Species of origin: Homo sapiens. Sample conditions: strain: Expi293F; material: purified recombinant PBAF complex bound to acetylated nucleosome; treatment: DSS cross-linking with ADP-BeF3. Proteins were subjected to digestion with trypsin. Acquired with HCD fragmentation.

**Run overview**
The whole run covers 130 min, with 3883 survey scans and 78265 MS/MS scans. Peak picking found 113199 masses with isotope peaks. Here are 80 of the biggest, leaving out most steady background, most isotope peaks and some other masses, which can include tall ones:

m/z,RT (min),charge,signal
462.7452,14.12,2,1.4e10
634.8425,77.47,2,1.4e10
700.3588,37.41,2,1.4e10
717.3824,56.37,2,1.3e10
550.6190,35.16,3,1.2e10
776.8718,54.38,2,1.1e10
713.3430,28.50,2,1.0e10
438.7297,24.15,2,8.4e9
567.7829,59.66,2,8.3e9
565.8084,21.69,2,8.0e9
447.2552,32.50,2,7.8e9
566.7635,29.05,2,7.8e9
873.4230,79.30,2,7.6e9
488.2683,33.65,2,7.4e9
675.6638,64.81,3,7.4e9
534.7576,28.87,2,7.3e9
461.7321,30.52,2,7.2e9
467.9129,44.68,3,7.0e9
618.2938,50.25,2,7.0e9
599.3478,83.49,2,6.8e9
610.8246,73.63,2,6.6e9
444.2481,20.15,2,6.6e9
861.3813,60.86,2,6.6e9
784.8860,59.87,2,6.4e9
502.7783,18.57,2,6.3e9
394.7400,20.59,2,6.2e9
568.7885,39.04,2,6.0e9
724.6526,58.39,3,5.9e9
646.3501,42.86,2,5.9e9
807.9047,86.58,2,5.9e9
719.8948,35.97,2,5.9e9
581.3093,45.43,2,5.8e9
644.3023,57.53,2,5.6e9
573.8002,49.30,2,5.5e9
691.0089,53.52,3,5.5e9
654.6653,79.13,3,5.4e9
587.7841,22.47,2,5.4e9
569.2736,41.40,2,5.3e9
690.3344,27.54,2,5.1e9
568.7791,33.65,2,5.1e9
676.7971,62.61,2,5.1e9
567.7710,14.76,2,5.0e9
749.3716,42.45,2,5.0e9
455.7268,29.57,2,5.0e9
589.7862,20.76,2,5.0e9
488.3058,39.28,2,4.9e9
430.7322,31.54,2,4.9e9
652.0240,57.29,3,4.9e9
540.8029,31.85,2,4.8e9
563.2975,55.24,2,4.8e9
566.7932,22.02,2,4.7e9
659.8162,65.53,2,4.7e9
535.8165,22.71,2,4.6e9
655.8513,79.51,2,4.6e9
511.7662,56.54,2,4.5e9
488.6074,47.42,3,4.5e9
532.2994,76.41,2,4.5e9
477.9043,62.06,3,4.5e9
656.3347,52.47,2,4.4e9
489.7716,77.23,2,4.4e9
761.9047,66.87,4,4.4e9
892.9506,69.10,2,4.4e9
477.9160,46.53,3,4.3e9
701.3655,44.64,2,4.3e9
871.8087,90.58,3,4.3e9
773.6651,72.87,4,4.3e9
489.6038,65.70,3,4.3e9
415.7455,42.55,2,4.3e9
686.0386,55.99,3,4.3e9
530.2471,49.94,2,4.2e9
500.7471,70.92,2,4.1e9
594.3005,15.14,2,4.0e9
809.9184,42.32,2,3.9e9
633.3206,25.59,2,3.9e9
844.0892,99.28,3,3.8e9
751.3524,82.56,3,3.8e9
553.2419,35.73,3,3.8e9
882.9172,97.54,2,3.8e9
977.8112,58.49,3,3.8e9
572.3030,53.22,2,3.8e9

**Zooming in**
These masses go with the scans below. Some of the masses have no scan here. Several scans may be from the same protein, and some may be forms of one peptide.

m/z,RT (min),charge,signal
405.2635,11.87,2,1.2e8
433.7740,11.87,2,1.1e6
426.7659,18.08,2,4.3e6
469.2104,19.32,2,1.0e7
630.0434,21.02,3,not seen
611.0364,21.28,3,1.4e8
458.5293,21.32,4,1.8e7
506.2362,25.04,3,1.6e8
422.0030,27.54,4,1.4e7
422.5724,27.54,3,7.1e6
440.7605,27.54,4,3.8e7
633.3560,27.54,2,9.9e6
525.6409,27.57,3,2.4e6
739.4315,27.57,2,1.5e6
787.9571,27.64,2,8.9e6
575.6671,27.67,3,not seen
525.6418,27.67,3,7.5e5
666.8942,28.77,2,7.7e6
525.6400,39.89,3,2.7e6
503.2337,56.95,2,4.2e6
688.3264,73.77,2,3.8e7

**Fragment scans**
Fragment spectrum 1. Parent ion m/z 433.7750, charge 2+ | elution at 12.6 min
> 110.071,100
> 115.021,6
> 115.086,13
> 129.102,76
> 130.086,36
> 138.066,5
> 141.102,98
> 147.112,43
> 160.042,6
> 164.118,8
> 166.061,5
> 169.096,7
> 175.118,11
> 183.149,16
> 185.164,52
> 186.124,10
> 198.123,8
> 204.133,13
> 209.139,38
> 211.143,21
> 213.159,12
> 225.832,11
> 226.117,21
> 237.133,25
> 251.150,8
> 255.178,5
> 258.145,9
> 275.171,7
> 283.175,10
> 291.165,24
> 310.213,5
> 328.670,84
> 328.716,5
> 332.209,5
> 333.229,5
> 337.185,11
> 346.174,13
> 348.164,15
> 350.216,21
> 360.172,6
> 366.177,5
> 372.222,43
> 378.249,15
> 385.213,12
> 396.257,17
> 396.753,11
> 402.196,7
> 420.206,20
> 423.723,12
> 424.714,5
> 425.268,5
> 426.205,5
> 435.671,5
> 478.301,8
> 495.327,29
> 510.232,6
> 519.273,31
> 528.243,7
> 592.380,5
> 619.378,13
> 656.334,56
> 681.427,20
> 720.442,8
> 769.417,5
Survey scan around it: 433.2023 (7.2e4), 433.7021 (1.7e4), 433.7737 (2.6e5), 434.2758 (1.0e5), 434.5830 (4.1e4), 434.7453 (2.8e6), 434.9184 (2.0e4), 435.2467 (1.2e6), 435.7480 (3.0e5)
Peak annotations:
147.11: y1 +K
275.17: y2 +Q
372.22: y3 +P
681.43: y6 +PIV
283.18: b2 +K(cam)P
396.26: b3 +I
495.33: b4 +V
592.38: b5 +P
720.44: b6 +Q
129.10: y1-H2O
130.09: y1-NH3
258.15: y2-NH3
378.25: b3-H2O
478.30: b4-NH3
255.18: a2
310.21: internal PIV
Candidate: K(cam)PIVPQK (favoured, 75%); (cam)-KPIVPQK (outside chance, 15%)
Same sequence; the site is what is uncertain.
Source protein: Protein polybromo-1 (PBRM1, Q86U86)

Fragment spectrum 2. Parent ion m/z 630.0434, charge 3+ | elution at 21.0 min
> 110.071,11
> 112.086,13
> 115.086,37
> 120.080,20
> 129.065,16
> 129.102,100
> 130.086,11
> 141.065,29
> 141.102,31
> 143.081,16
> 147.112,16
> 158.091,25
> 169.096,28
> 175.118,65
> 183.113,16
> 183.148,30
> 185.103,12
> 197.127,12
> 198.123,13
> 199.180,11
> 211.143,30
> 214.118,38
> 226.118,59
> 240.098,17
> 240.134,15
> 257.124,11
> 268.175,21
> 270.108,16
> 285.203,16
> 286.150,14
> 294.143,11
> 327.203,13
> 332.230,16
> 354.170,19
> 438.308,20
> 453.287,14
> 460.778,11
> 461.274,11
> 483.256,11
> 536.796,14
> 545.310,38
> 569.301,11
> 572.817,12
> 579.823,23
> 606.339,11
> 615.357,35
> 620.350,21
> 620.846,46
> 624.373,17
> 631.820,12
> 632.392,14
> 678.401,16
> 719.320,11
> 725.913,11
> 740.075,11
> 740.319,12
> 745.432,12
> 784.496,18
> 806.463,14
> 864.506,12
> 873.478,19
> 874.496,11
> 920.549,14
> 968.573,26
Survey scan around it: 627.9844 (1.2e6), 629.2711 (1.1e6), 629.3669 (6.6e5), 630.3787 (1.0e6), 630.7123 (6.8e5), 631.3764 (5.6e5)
Peak annotations:
147.11: y1 +K
332.23: y2 +K(cam)
461.27: y3 +E
784.50: y6 +PLL
968.57: y8 +PS
725.91: y12++
438.31: b4
920.55: b8
460.78: b8++
129.10: y1-H2O
130.09: y1-NH3
211.14: b4-NH3++
624.37: p-NH3+++
Candidate: KPIVPQKEPSPLLEK(cam)K (uncertain, 40%)
Source protein: Protein polybromo-1 (PBRM1, Q86U86), if the peptide is right

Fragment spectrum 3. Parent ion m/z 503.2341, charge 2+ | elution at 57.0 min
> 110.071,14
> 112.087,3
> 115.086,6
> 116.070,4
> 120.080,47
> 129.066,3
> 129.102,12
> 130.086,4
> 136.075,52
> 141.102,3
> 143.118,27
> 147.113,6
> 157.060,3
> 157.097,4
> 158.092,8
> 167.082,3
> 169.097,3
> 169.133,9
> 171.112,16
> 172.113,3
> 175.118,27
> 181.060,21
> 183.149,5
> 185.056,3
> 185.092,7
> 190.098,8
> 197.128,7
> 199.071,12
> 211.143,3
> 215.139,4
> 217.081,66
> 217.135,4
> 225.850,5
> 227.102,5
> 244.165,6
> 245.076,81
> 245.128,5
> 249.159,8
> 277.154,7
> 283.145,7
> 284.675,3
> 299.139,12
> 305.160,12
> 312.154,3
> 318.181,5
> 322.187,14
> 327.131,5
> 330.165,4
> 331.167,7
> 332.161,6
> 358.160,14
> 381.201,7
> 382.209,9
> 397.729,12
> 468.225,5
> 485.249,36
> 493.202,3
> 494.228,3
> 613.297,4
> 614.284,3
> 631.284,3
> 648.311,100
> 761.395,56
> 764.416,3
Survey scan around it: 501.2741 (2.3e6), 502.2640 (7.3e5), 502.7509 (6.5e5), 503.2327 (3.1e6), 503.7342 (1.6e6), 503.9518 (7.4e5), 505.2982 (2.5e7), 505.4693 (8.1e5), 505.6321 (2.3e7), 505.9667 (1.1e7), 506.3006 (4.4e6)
Peak annotations:
175.12: y1 +R
322.19: y2 +F
485.25: y3 +Y
648.31: y4 +Y
761.40: y5 +I
381.20: y5++
245.08: b2 +DE
358.16: b3 +I
158.09: y1-NH3
305.16: y2-NH3
468.23: y3-NH3
631.28: y4-NH3
217.08: a2
330.17: a3
494.23: p-H2O++
249.16: internal IY-CO
277.15: internal IY
299.14: internal YY-CO
327.13: internal YY
112.09: R-NH3 immonium
120.08: F immonium
136.08: Y immonium
Candidate: DEIYYFR (secure, 98%)
Source protein: Protein polybromo-1 (PBRM1, Q86U86)

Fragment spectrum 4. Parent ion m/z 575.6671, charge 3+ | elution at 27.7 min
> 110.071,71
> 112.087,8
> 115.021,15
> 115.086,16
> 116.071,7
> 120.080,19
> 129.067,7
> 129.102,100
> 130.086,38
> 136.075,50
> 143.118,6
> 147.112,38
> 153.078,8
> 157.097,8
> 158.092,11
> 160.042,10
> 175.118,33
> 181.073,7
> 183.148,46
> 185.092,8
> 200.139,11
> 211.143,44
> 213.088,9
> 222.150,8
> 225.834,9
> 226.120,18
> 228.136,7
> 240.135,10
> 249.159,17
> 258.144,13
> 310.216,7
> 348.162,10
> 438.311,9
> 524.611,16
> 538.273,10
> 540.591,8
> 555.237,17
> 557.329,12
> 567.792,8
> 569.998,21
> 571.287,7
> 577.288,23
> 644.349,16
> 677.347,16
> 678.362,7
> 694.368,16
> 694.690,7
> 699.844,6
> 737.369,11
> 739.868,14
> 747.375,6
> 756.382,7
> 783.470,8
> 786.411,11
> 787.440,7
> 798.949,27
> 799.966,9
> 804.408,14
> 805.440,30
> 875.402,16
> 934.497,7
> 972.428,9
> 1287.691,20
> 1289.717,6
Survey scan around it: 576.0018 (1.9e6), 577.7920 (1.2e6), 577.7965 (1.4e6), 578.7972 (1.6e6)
Peak annotations:
147.11: y1 +K
783.47: y7
934.50: y8 +E(na)
1287.69: y11 +PQK
644.35: y11++
798.95: y14++ +PIV
438.31: b4
129.10: y1-H2O
130.09: y1-NH3
258.14: y2-H2O
211.14: b4-NH3++
570.00: p-NH3+++
Candidate: KPIVPQKEPSPLLEK, carrying a sodium ion in place of a proton (+21.982 Da) at an undetermined site (uncertain, 40%)
Source protein: Protein polybromo-1 (PBRM1, Q86U86), if the peptide is right

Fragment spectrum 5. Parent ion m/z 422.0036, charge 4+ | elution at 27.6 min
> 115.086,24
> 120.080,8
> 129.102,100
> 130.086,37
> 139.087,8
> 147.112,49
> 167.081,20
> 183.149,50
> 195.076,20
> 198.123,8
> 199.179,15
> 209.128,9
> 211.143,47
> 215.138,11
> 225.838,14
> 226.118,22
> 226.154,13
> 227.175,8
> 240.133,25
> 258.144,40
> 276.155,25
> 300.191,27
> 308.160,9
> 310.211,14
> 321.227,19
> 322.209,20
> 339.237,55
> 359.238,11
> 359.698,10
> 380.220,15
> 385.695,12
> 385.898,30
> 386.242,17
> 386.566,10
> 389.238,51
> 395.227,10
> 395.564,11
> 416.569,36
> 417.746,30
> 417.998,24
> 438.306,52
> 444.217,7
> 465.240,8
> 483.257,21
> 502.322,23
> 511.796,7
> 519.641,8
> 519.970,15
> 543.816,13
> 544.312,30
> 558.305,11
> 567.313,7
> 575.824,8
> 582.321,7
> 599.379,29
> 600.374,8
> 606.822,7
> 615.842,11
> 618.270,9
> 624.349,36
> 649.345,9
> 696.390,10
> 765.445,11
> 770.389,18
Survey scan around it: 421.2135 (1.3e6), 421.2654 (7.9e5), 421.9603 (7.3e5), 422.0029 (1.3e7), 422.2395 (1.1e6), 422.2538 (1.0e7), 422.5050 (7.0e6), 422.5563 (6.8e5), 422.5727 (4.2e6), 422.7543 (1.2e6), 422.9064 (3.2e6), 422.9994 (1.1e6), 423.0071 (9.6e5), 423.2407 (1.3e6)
Peak annotations:
147.11: y1 +K
276.16: y2 +E
389.24: y3 +L
502.32: y4 +L
599.38: y5 +P
300.19: y5++
765.45: y7 +PS(-h2o)
511.80: y9++ +KE
575.82: y10++ +Q
624.35: y11++ +P
416.57: y11+++
519.64: y14+++ +PIV
226.15: b2 +KP
339.24: b3 +I
438.31: b4 +V
543.82: b10++
395.23: b11+++ +P
129.10: y1-H2O
130.09: y1-NH3
258.14: y2-H2O
567.31: y10-NH3++
615.84: y11-NH3++
209.13: b2-NH3
321.23: b3-H2O
322.21: b3-NH3
211.14: b4-NH3++
417.75: p-NH3++++
139.09: internal PS(-h2o)-CO
167.08: internal PS(-h2o)
198.12: internal PQ-CO
199.18: internal LL-CO
226.12: internal PQ
227.18: internal LL
310.21: internal PIV
483.26: internal PQKE
395.56: b11+++ M+1
418.00: p-NH3++++ M+1
Candidate: KPIVPQKEPS(-h2o)PLLEK (favoured, 70%); KPIVPQKE(-h2o)PSPLLEK (outside chance, 20%)
Same sequence; the site is what is uncertain.
Source protein: Protein polybromo-1 (PBRM1, Q86U86)

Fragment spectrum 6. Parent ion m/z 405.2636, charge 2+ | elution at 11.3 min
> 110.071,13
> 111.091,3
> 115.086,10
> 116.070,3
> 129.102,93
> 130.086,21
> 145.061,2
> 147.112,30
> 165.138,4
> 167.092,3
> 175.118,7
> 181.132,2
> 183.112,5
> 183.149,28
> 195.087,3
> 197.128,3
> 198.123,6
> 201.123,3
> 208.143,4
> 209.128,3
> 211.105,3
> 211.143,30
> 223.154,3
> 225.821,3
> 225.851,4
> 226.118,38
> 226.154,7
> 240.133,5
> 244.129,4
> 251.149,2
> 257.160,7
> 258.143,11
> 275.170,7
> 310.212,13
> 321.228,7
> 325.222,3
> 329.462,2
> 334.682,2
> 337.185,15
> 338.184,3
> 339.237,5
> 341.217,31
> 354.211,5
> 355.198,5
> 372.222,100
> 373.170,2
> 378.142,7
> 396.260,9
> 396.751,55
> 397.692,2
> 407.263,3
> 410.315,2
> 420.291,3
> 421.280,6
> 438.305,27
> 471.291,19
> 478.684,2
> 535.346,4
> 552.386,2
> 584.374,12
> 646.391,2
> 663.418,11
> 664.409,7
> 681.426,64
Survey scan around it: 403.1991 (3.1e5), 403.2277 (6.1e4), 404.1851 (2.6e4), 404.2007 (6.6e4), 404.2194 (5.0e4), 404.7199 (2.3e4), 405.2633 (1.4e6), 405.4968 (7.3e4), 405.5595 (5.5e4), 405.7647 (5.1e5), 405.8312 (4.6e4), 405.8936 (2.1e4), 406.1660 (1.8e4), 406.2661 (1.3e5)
Peak annotations:
147.11: y1 +K
275.17: y2 +Q
372.22: y3 +P
471.29: y4 +V
584.37: y5 +I
681.43: y6 +P
341.22: y6++
226.15: b2 +KP
339.24: b3 +I
438.31: b4 +V
663.42: b6 +PQ
129.10: y1-H2O
130.09: y1-NH3
257.16: y2-H2O
258.14: y2-NH3
354.21: y3-H2O
355.20: y3-NH3
208.14: b2-H2O
209.13: b2-NH3
321.23: b3-H2O
420.29: b4-H2O
421.28: b4-NH3
211.14: b4-NH3++
646.39: b6-NH3
396.26: p-H2O++
396.75: p-NH3++
197.13: internal VP
198.12: internal PQ-CO
226.12: internal PQ
310.21: internal PIV
407.26: internal PIVP
Candidate: KPIVPQK (secure, 99%)
Source protein: Protein polybromo-1 (PBRM1, Q86U86)

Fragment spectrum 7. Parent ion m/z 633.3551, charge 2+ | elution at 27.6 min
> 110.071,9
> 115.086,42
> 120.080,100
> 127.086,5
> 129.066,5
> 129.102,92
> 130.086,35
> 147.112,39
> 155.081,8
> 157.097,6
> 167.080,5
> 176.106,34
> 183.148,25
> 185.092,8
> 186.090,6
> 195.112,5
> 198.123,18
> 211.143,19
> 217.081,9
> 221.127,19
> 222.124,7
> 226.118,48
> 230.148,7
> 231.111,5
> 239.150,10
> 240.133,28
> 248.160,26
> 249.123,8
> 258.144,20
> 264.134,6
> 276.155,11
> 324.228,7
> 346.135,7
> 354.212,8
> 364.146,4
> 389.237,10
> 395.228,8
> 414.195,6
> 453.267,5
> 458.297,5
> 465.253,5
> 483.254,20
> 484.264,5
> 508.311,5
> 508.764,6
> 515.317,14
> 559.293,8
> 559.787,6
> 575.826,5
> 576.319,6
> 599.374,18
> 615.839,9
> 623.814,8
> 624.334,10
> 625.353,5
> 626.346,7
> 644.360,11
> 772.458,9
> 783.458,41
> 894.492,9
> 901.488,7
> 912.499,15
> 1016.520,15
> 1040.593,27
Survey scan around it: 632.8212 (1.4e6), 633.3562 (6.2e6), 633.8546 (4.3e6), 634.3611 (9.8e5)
Peak annotations:
147.11: y1 +K
276.16: y2 +E
389.24: y3 +L
599.37: y5 +PL
783.46: y7 +PS
912.50: y8 +E
1040.59: y9 +K
226.12: b2 +PQ
354.21: b3 +K
483.25: b4 +E
129.10: y1-H2O
130.09: y1-NH3
258.14: y2-H2O
894.49: y8-H2O
575.83: y10-H2O++
576.32: y10-NH3++
198.12: a2
324.23: internal PLL
395.23: internal PSPL
453.27: internal PLLE
508.31: internal PSPLL
Candidate: PQKEPSPLLEK (secure, 99%)
Source protein: Protein polybromo-1 (PBRM1, Q86U86)

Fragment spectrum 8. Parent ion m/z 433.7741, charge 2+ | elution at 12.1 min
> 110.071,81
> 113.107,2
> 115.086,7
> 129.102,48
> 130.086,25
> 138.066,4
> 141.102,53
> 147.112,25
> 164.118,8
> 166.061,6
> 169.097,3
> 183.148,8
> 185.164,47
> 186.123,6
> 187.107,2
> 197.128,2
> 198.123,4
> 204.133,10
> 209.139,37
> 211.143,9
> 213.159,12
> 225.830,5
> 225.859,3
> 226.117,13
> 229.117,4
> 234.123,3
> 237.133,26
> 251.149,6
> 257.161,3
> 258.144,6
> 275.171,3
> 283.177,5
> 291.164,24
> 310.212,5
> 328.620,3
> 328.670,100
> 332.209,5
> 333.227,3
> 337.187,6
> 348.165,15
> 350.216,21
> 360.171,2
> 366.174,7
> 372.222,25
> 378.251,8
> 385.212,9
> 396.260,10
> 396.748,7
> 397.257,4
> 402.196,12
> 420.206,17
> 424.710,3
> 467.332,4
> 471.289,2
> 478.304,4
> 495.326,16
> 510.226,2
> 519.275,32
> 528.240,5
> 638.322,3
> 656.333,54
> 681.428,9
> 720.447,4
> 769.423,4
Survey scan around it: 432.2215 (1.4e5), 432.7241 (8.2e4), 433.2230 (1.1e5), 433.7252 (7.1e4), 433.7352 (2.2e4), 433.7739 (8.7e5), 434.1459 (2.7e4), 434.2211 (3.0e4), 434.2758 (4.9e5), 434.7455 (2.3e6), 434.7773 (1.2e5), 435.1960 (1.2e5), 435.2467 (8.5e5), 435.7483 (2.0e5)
Against scan 6, this peptide measures about 57.02 Da heavier. The peaks in common include that scan's y1, y2, y3, y4 and y6. Moved by the same mass: scan 6's b2 to 283.18, b3 to 396.26, b4 to 495.33, b6 to 720.45.
Peak annotations:
147.11: y1 +K
275.17: y2 +Q
372.22: y3 +P
471.29: y4 +V
681.43: y6 +PI
283.18: b2 +K(cam)P
396.26: b3 +I
495.33: b4 +V
720.45: b6 +PQ
129.10: y1-H2O
130.09: y1-NH3
257.16: y2-H2O
258.14: y2-NH3
378.25: b3-H2O
478.30: b4-NH3
467.33: a4
Candidate: K(cam)PIVPQK (favoured, 70%); (cam)-KPIVPQK (outside chance, 20%)
Same sequence; the site is what is uncertain.
Source protein: Protein polybromo-1 (PBRM1, Q86U86)

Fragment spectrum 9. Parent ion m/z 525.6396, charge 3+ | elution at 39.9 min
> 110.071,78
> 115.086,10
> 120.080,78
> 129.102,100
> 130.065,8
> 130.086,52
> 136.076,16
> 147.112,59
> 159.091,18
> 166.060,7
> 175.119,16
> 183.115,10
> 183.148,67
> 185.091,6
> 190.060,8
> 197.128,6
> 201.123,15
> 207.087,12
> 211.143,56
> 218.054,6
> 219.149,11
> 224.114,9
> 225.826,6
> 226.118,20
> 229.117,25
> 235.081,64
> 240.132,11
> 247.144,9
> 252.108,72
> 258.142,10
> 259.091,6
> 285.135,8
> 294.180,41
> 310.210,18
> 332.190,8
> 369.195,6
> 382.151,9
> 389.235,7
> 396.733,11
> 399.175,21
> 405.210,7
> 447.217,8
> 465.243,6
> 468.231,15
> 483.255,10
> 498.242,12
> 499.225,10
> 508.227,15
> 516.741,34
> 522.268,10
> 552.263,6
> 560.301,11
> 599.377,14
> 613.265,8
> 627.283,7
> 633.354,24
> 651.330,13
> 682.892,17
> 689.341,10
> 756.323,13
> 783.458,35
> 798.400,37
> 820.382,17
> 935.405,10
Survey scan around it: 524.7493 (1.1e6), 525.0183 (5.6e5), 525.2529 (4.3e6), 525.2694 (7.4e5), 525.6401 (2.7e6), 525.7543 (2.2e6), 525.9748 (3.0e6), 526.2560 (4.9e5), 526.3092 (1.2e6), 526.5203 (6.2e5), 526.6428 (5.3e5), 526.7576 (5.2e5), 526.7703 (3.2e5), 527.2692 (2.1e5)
Compared with scan 7, the neutral mass is about 309.20 Da heavier. Recurring here: that scan's y1, y3, y5 and y7.
Peak annotations:
147.11: y1 +K
389.24: y3 +LE
599.38: y5 +PL
783.46: y7 +PS
633.35: y11++
682.89: y12++ +V
211.14: b2 +PI
310.21: b3 +V
396.73: b7++
129.10: y1-H2O
130.09: y1-NH3
258.14: y2-H2O
183.15: a2
483.26: internal PQKE
Candidate: PIVPQKEPSPLLEK (probable, 85%)
Source protein: Protein polybromo-1 (PBRM1, Q86U86)

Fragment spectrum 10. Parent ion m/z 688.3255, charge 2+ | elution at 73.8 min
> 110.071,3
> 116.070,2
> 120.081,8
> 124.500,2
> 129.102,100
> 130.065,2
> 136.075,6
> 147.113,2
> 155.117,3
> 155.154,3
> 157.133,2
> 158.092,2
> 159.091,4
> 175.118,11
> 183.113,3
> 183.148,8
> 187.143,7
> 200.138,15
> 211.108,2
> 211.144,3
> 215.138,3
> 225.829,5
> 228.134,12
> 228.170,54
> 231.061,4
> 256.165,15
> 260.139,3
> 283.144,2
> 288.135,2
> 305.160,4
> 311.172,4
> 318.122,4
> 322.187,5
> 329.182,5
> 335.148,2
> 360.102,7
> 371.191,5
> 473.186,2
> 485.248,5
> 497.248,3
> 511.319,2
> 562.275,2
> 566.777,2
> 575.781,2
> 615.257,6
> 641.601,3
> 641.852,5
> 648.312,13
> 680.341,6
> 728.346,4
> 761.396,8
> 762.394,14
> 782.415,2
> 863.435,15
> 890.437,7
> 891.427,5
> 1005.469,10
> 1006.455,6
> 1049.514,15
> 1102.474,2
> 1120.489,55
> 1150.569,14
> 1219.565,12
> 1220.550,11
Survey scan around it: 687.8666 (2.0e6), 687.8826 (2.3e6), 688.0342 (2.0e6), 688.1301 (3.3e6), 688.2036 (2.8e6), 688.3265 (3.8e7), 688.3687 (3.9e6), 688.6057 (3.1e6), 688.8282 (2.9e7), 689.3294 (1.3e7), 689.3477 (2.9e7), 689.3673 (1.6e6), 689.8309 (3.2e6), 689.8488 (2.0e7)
Against scan 3, the neutral mass is about 370.18 Da heavier. Recurring here: scan 3's y1, y2, y3, y4 and y5. Moved by the same mass: that scan's b2 to 615.26 (b5 here), b3 to 728.35 (b6 here).
Peak annotations:
175.12: y1 +R
322.19: y2 +F
485.25: y3 +Y
648.31: y4 +Y
761.40: y5 +I
890.44: y6 +E
1005.47: y7 +D
1120.49: y8 +D
1219.57: y9 +V
256.17: b2 +(cam)-VV
371.19: b3 +D
615.26: b5 +DE
728.35: b6 +I
158.09: y1-NH3
305.16: y2-NH3
1102.47: y8-H2O
129.10: a1
228.17: a2
231.06: internal DD
360.10: internal DDE
473.19: internal DDEI
120.08: F immonium
136.08: Y immonium
Candidate: (cam)-VVDDEIYYFR (favoured, 80%)
Source protein: Protein polybromo-1 (PBRM1, Q86U86), if the peptide is right

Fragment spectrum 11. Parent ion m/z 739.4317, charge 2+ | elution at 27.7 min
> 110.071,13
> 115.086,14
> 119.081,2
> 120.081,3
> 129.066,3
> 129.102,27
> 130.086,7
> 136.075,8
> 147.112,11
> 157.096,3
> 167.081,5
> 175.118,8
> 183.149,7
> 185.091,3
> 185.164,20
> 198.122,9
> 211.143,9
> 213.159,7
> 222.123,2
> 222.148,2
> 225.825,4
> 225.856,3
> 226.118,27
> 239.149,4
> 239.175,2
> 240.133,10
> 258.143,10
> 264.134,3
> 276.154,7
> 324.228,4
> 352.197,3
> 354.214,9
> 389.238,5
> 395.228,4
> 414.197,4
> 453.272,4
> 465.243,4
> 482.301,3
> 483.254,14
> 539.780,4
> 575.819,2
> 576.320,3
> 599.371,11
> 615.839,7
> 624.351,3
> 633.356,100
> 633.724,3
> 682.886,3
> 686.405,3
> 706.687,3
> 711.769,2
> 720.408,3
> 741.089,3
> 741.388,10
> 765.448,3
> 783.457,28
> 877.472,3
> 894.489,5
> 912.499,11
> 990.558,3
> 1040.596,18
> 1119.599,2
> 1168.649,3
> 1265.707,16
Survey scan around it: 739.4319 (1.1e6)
Relative to scan 9, this peptide measures about 97.05 Da lighter. Shared peaks include that scan's y1, y3, y5, y7, y11++ and y12++. Moved by the same mass: that scan's b3 to 213.16 (b2 here).
Peak annotations:
147.11: y1 +K
276.15: y2 +E
389.24: y3 +L
599.37: y5 +PL
686.41: y6 +S
783.46: y7 +P
912.50: y8 +E
1040.60: y9 +K
1168.65: y10 +Q
1265.71: y11 +P
633.36: y11++
682.89: y12++ +V
213.16: b2 +IV
129.10: y1-H2O
130.09: y1-NH3
258.14: y2-H2O
765.45: y7-H2O
894.49: y8-H2O
575.82: y10-H2O++
576.32: y10-NH3++
624.35: y11-H2O++
185.16: a2
157.10: internal PS-CO
167.08: internal PS-H2O
183.15: internal PL-CO
185.09: internal PS
198.12: internal PQ-CO
211.14: internal PL
226.12: internal PQ
324.23: internal PLL
354.21: internal PQK
395.23: internal PSPL
453.27: internal PLLE
483.25: internal PQKE
Candidate: IVPQKEPSPLLEK (secure, 99%)
Source protein: Protein polybromo-1 (PBRM1, Q86U86)

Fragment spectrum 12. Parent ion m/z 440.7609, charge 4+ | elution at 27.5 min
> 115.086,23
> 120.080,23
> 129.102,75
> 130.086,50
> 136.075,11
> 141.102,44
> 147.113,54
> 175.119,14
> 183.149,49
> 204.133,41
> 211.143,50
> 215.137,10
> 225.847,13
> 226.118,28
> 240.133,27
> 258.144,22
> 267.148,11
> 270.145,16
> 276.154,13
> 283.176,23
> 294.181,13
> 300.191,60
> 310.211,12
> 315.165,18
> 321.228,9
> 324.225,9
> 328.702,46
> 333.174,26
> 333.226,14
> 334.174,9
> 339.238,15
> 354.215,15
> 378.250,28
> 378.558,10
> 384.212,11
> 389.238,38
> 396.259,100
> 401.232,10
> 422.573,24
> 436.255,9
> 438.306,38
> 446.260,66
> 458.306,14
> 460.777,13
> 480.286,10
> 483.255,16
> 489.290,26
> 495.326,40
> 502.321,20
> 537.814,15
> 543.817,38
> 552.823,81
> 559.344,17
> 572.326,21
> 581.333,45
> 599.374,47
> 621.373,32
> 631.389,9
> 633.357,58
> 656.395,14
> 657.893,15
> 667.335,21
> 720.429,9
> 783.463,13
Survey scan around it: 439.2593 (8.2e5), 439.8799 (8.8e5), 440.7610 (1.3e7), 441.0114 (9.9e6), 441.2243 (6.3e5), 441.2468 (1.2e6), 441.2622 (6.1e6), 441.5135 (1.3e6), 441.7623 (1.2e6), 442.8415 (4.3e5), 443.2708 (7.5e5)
Peak annotations:
147.11: y1 +K
276.15: y2 +E
389.24: y3 +L
502.32: y4 +L
599.37: y5 +P
300.19: y5++
783.46: y7 +PS
633.36: y11++
422.57: y11+++
283.18: b2 +K(cam)P
396.26: b3 +I
495.33: b4 +V
489.29: b8++
537.81: b9++ +P
581.33: b10++ +S
129.10: y1-H2O
130.09: y1-NH3
258.14: y2-H2O
378.25: b3-H2O
480.29: b8-H2O++
572.33: b10-H2O++
436.26: p-H2O++++
183.15: internal PI-CO
211.14: internal PI
226.12: internal PQ
310.21: internal PIV
324.23: internal PLL
354.22: internal PQK
483.26: internal PQKE
667.34: internal PQKEPS
Candidate: K(cam)PIVPQKEPSPLLEK (outside chance, 35%); (cam)-KPIVPQKEPSPLLEK (outside chance, 30%)
Same sequence; the site is what is uncertain.
Source protein: Protein polybromo-1 (PBRM1, Q86U86), if the peptide is right

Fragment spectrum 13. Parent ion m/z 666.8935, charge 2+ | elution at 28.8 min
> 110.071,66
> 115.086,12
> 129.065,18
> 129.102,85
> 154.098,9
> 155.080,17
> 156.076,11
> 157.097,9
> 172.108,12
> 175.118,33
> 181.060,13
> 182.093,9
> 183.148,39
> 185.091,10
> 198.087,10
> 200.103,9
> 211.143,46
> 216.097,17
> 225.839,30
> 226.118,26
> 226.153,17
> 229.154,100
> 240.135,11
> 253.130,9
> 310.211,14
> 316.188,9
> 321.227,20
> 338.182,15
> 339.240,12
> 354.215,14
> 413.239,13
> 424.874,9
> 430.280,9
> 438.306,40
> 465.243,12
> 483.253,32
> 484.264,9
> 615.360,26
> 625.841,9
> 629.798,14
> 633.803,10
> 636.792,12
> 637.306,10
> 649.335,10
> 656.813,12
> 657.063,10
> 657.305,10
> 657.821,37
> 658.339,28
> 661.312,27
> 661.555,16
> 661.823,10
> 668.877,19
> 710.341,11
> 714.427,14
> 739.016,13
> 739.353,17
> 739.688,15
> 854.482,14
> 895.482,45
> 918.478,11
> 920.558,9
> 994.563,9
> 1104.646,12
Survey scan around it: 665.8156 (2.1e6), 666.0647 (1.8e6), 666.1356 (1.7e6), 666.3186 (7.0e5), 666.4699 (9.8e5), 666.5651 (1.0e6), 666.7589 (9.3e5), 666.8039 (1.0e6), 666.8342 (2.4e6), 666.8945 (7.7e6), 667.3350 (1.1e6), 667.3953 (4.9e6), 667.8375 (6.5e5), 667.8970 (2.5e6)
Compared with scan 6, the neutral mass is about 523.26 Da heavier. Shared peaks include that scan's b2, b3 and b4. Moved by the same mass: scan 6's y3 to 895.48 (y8 here), y4 to 994.56 (y9 here).
Peak annotations:
229.15: y2 +PL
316.19: y3 +S
413.24: y4 +P
895.48: y8
994.56: y9 +V
226.15: b2 +KP
339.24: b3 +I
438.31: b4 +V
920.56: b8
1104.65: b10 +PS
211.14: y2-H2O
321.23: b3-H2O
310.21: internal PIV
354.22: internal PQK
483.25: internal PQKE
Candidate: KPIVPQKEPSPL (secure, 99%)
Source protein: Protein polybromo-1 (PBRM1, Q86U86)

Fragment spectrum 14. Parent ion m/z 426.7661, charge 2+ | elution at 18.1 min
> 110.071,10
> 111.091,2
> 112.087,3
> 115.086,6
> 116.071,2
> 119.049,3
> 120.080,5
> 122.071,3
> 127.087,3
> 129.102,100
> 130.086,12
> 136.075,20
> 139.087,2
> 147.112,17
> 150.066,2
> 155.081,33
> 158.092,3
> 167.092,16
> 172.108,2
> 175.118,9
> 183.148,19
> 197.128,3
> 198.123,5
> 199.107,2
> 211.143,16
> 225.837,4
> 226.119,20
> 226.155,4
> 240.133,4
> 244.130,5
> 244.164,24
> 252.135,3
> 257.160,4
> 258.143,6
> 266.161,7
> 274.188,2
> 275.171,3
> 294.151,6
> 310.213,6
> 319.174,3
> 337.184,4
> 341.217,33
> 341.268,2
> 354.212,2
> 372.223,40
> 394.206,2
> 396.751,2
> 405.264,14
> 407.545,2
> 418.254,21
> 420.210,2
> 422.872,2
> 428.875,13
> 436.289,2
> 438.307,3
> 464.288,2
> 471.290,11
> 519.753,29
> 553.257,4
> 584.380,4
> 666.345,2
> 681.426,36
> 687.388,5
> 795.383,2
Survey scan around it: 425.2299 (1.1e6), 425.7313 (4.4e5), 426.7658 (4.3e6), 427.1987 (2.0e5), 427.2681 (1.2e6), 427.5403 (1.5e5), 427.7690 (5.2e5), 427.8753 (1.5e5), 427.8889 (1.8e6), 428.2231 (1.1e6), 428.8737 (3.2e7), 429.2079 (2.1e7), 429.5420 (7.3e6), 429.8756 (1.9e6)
Against scan 6, this peptide measures about 43.00 Da heavier. The peaks in common include scan 6's y1, y2, y3, y4, y5, y6 and y6++.
Peak annotations:
147.11: y1 +K
275.17: y2 +Q
372.22: y3 +P
471.29: y4 +V
584.38: y5 +I
681.43: y6 +P
341.22: y6++
172.11: b1 +(carb)-K
129.10: y1-H2O
130.09: y1-NH3
257.16: y2-H2O
258.14: y2-NH3
354.21: y3-H2O
252.14: b2-NH3
464.29: b4-NH3
418.25: p-NH3++
310.21: internal PIV
Candidate: (carb)-KPIVPQK (probable, 90%)
Source protein: Protein polybromo-1 (PBRM1, Q86U86)

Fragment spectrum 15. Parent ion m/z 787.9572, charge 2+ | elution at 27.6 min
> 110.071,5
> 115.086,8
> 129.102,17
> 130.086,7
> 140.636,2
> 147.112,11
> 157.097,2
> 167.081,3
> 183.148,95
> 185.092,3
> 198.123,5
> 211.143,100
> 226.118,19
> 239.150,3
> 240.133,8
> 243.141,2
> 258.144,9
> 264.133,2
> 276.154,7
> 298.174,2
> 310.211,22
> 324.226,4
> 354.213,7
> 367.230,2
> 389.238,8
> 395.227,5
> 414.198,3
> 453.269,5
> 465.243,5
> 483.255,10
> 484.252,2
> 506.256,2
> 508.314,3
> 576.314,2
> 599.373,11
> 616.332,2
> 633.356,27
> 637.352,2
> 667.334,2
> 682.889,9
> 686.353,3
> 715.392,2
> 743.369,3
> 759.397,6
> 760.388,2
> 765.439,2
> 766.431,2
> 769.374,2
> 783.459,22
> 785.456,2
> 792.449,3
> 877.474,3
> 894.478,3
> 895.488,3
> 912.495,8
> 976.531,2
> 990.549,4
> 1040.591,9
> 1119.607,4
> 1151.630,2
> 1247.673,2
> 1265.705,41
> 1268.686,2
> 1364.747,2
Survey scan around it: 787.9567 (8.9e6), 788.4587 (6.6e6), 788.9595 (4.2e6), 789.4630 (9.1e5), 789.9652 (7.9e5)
Same neutral mass as scan 9, in a different charge state, but 12 min earlier. The peaks in common include that scan's b2, b3, y1, y3, y5, y7, y11++ and y12++.
Peak annotations:
147.11: y1 +K
276.15: y2 +E
389.24: y3 +L
599.37: y5 +PL
783.46: y7 +PS
912.50: y8 +E
1040.59: y9 +K
1265.71: y11 +PQ
633.36: y11++
682.89: y12++ +V
211.14: b2 +PI
310.21: b3 +V
129.10: y1-H2O
130.09: y1-NH3
258.14: y2-H2O
766.43: y7-NH3
1151.63: y10-NH3
576.31: y10-NH3++
183.15: a2
157.10: internal PS-CO
167.08: internal PS-H2O
185.09: internal PS
198.12: internal PQ-CO
226.12: internal PQ
298.17: internal SPL
324.23: internal PLL
354.21: internal PQK
395.23: internal PSPL
453.27: internal PLLE
483.26: internal PQKE
508.31: internal PSPLL
637.35: internal PSPLLE
667.33: internal PQKEPS
Candidate: PIVPQKEPSPLLEK (secure, 99%)
Source protein: Protein polybromo-1 (PBRM1, Q86U86)

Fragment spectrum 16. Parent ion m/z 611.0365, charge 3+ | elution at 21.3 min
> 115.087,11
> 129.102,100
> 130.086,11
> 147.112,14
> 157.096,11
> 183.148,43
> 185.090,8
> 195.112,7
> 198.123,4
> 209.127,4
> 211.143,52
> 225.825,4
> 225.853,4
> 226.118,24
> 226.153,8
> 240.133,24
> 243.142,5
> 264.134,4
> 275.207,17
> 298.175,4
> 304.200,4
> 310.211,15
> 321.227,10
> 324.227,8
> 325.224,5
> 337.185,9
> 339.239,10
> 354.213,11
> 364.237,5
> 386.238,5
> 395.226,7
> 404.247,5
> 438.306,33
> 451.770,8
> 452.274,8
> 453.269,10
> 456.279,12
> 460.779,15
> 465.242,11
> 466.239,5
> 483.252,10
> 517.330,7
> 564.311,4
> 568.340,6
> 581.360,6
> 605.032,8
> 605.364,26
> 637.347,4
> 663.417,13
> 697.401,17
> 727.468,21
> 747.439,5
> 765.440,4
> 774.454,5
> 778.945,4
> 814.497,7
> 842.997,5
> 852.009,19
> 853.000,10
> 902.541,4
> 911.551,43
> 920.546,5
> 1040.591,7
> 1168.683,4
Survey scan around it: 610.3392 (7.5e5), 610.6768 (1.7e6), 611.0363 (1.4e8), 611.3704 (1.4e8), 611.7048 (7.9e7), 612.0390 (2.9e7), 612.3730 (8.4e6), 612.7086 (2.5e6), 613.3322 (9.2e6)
Against scan 13, this peptide measures about 498.32 Da heavier. Recurring here: scan 13's b2, b3, b4 and b8. Shifted by that mass: that scan's y2 to 727.47 (y6 here), y3 to 814.50 (y7 here), y4 to 911.55 (y8 here).
Peak annotations:
147.11: y1 +K
275.21: y2 +K
404.25: y3 +E
517.33: y4 +L
727.47: y6 +PL
364.24: y6++
814.50: y7 +S
911.55: y8 +P
456.28: y8++
1040.59: y9 +E
1168.68: y10 +K
697.40: y12++ +PQ
852.01: y15++ +PIV
568.34: y15+++
226.15: b2 +KP
339.24: b3 +I
438.31: b4 +V
663.42: b6 +PQ
920.55: b8 +KE
460.78: b8++
778.95: b14++
843.00: b15++ +K
129.10: y1-H2O
130.09: y1-NH3
386.24: y3-H2O
209.13: b2-NH3
321.23: b3-H2O
211.14: b4-NH3++
902.54: b8-H2O
451.77: b8-H2O++
605.03: p-H2O+++
605.36: p-NH3+++
157.10: internal PS-CO
185.09: internal PS
198.12: internal PQ-CO
226.12: internal PQ
298.18: internal SPL
310.21: internal PIV
324.23: internal PLL
354.21: internal PQK
395.23: internal PSPL
453.27: internal PLLE
483.25: internal PQKE
581.36: internal PLLEK
637.35: internal PSPLLE
452.27: b8-H2O++ M+1
Candidate: KPIVPQKEPSPLLEKK (secure, 99%)
Source protein: Protein polybromo-1 (PBRM1, Q86U86)

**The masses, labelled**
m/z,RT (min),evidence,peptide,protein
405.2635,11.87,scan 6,KPIVPQK,PBRM1
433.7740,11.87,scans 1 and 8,K(cam)PIVPQK (site uncertain),PBRM1
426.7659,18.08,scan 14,(carb)-KPIVPQK,PBRM1
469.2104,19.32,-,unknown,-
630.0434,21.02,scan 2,KPIVPQKEPSPLLEK(cam)K (only a guess),"PBRM1, if the peptide is right"
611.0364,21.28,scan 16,KPIVPQKEPSPLLEKK,PBRM1
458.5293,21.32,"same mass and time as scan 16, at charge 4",KPIVPQKEPSPLLEKK,PBRM1
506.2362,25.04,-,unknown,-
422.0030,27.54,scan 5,KPIVPQKEPS(-h2o)PLLEK (site uncertain),PBRM1
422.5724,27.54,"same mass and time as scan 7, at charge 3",PQKEPSPLLEK,PBRM1
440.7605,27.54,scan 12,K(cam)PIVPQKEPSPLLEK (only a guess),"PBRM1, if the peptide is right"
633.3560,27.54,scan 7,PQKEPSPLLEK,PBRM1
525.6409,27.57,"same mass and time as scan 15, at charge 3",PIVPQKEPSPLLEK,PBRM1
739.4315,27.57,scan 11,IVPQKEPSPLLEK,PBRM1
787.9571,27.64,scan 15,PIVPQKEPSPLLEK,PBRM1
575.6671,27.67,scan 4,KPIVPQKEPSPLLEK with a sodium ion in place of a proton (+21.982 Da) (unlocalised) (only a guess),"PBRM1, if the peptide is right"
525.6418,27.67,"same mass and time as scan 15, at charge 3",PIVPQKEPSPLLEK,PBRM1
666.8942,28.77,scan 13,KPIVPQKEPSPL,PBRM1
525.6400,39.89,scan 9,PIVPQKEPSPLLEK,PBRM1
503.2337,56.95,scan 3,DEIYYFR,PBRM1
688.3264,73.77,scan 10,(cam)-VVDDEIYYFR (uncertain),"PBRM1, if the peptide is right"

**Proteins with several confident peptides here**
- Scans 1, 3, 5, 6, 7, 8, 9, 11, 13, 14, 15 and 16: 8 peptides of Protein polybromo-1 (PBRM1, Q86U86). These scans cover residues 1286-1308 of its 1689 residues. Scans 2, 4, 10 and 12 may belong here too.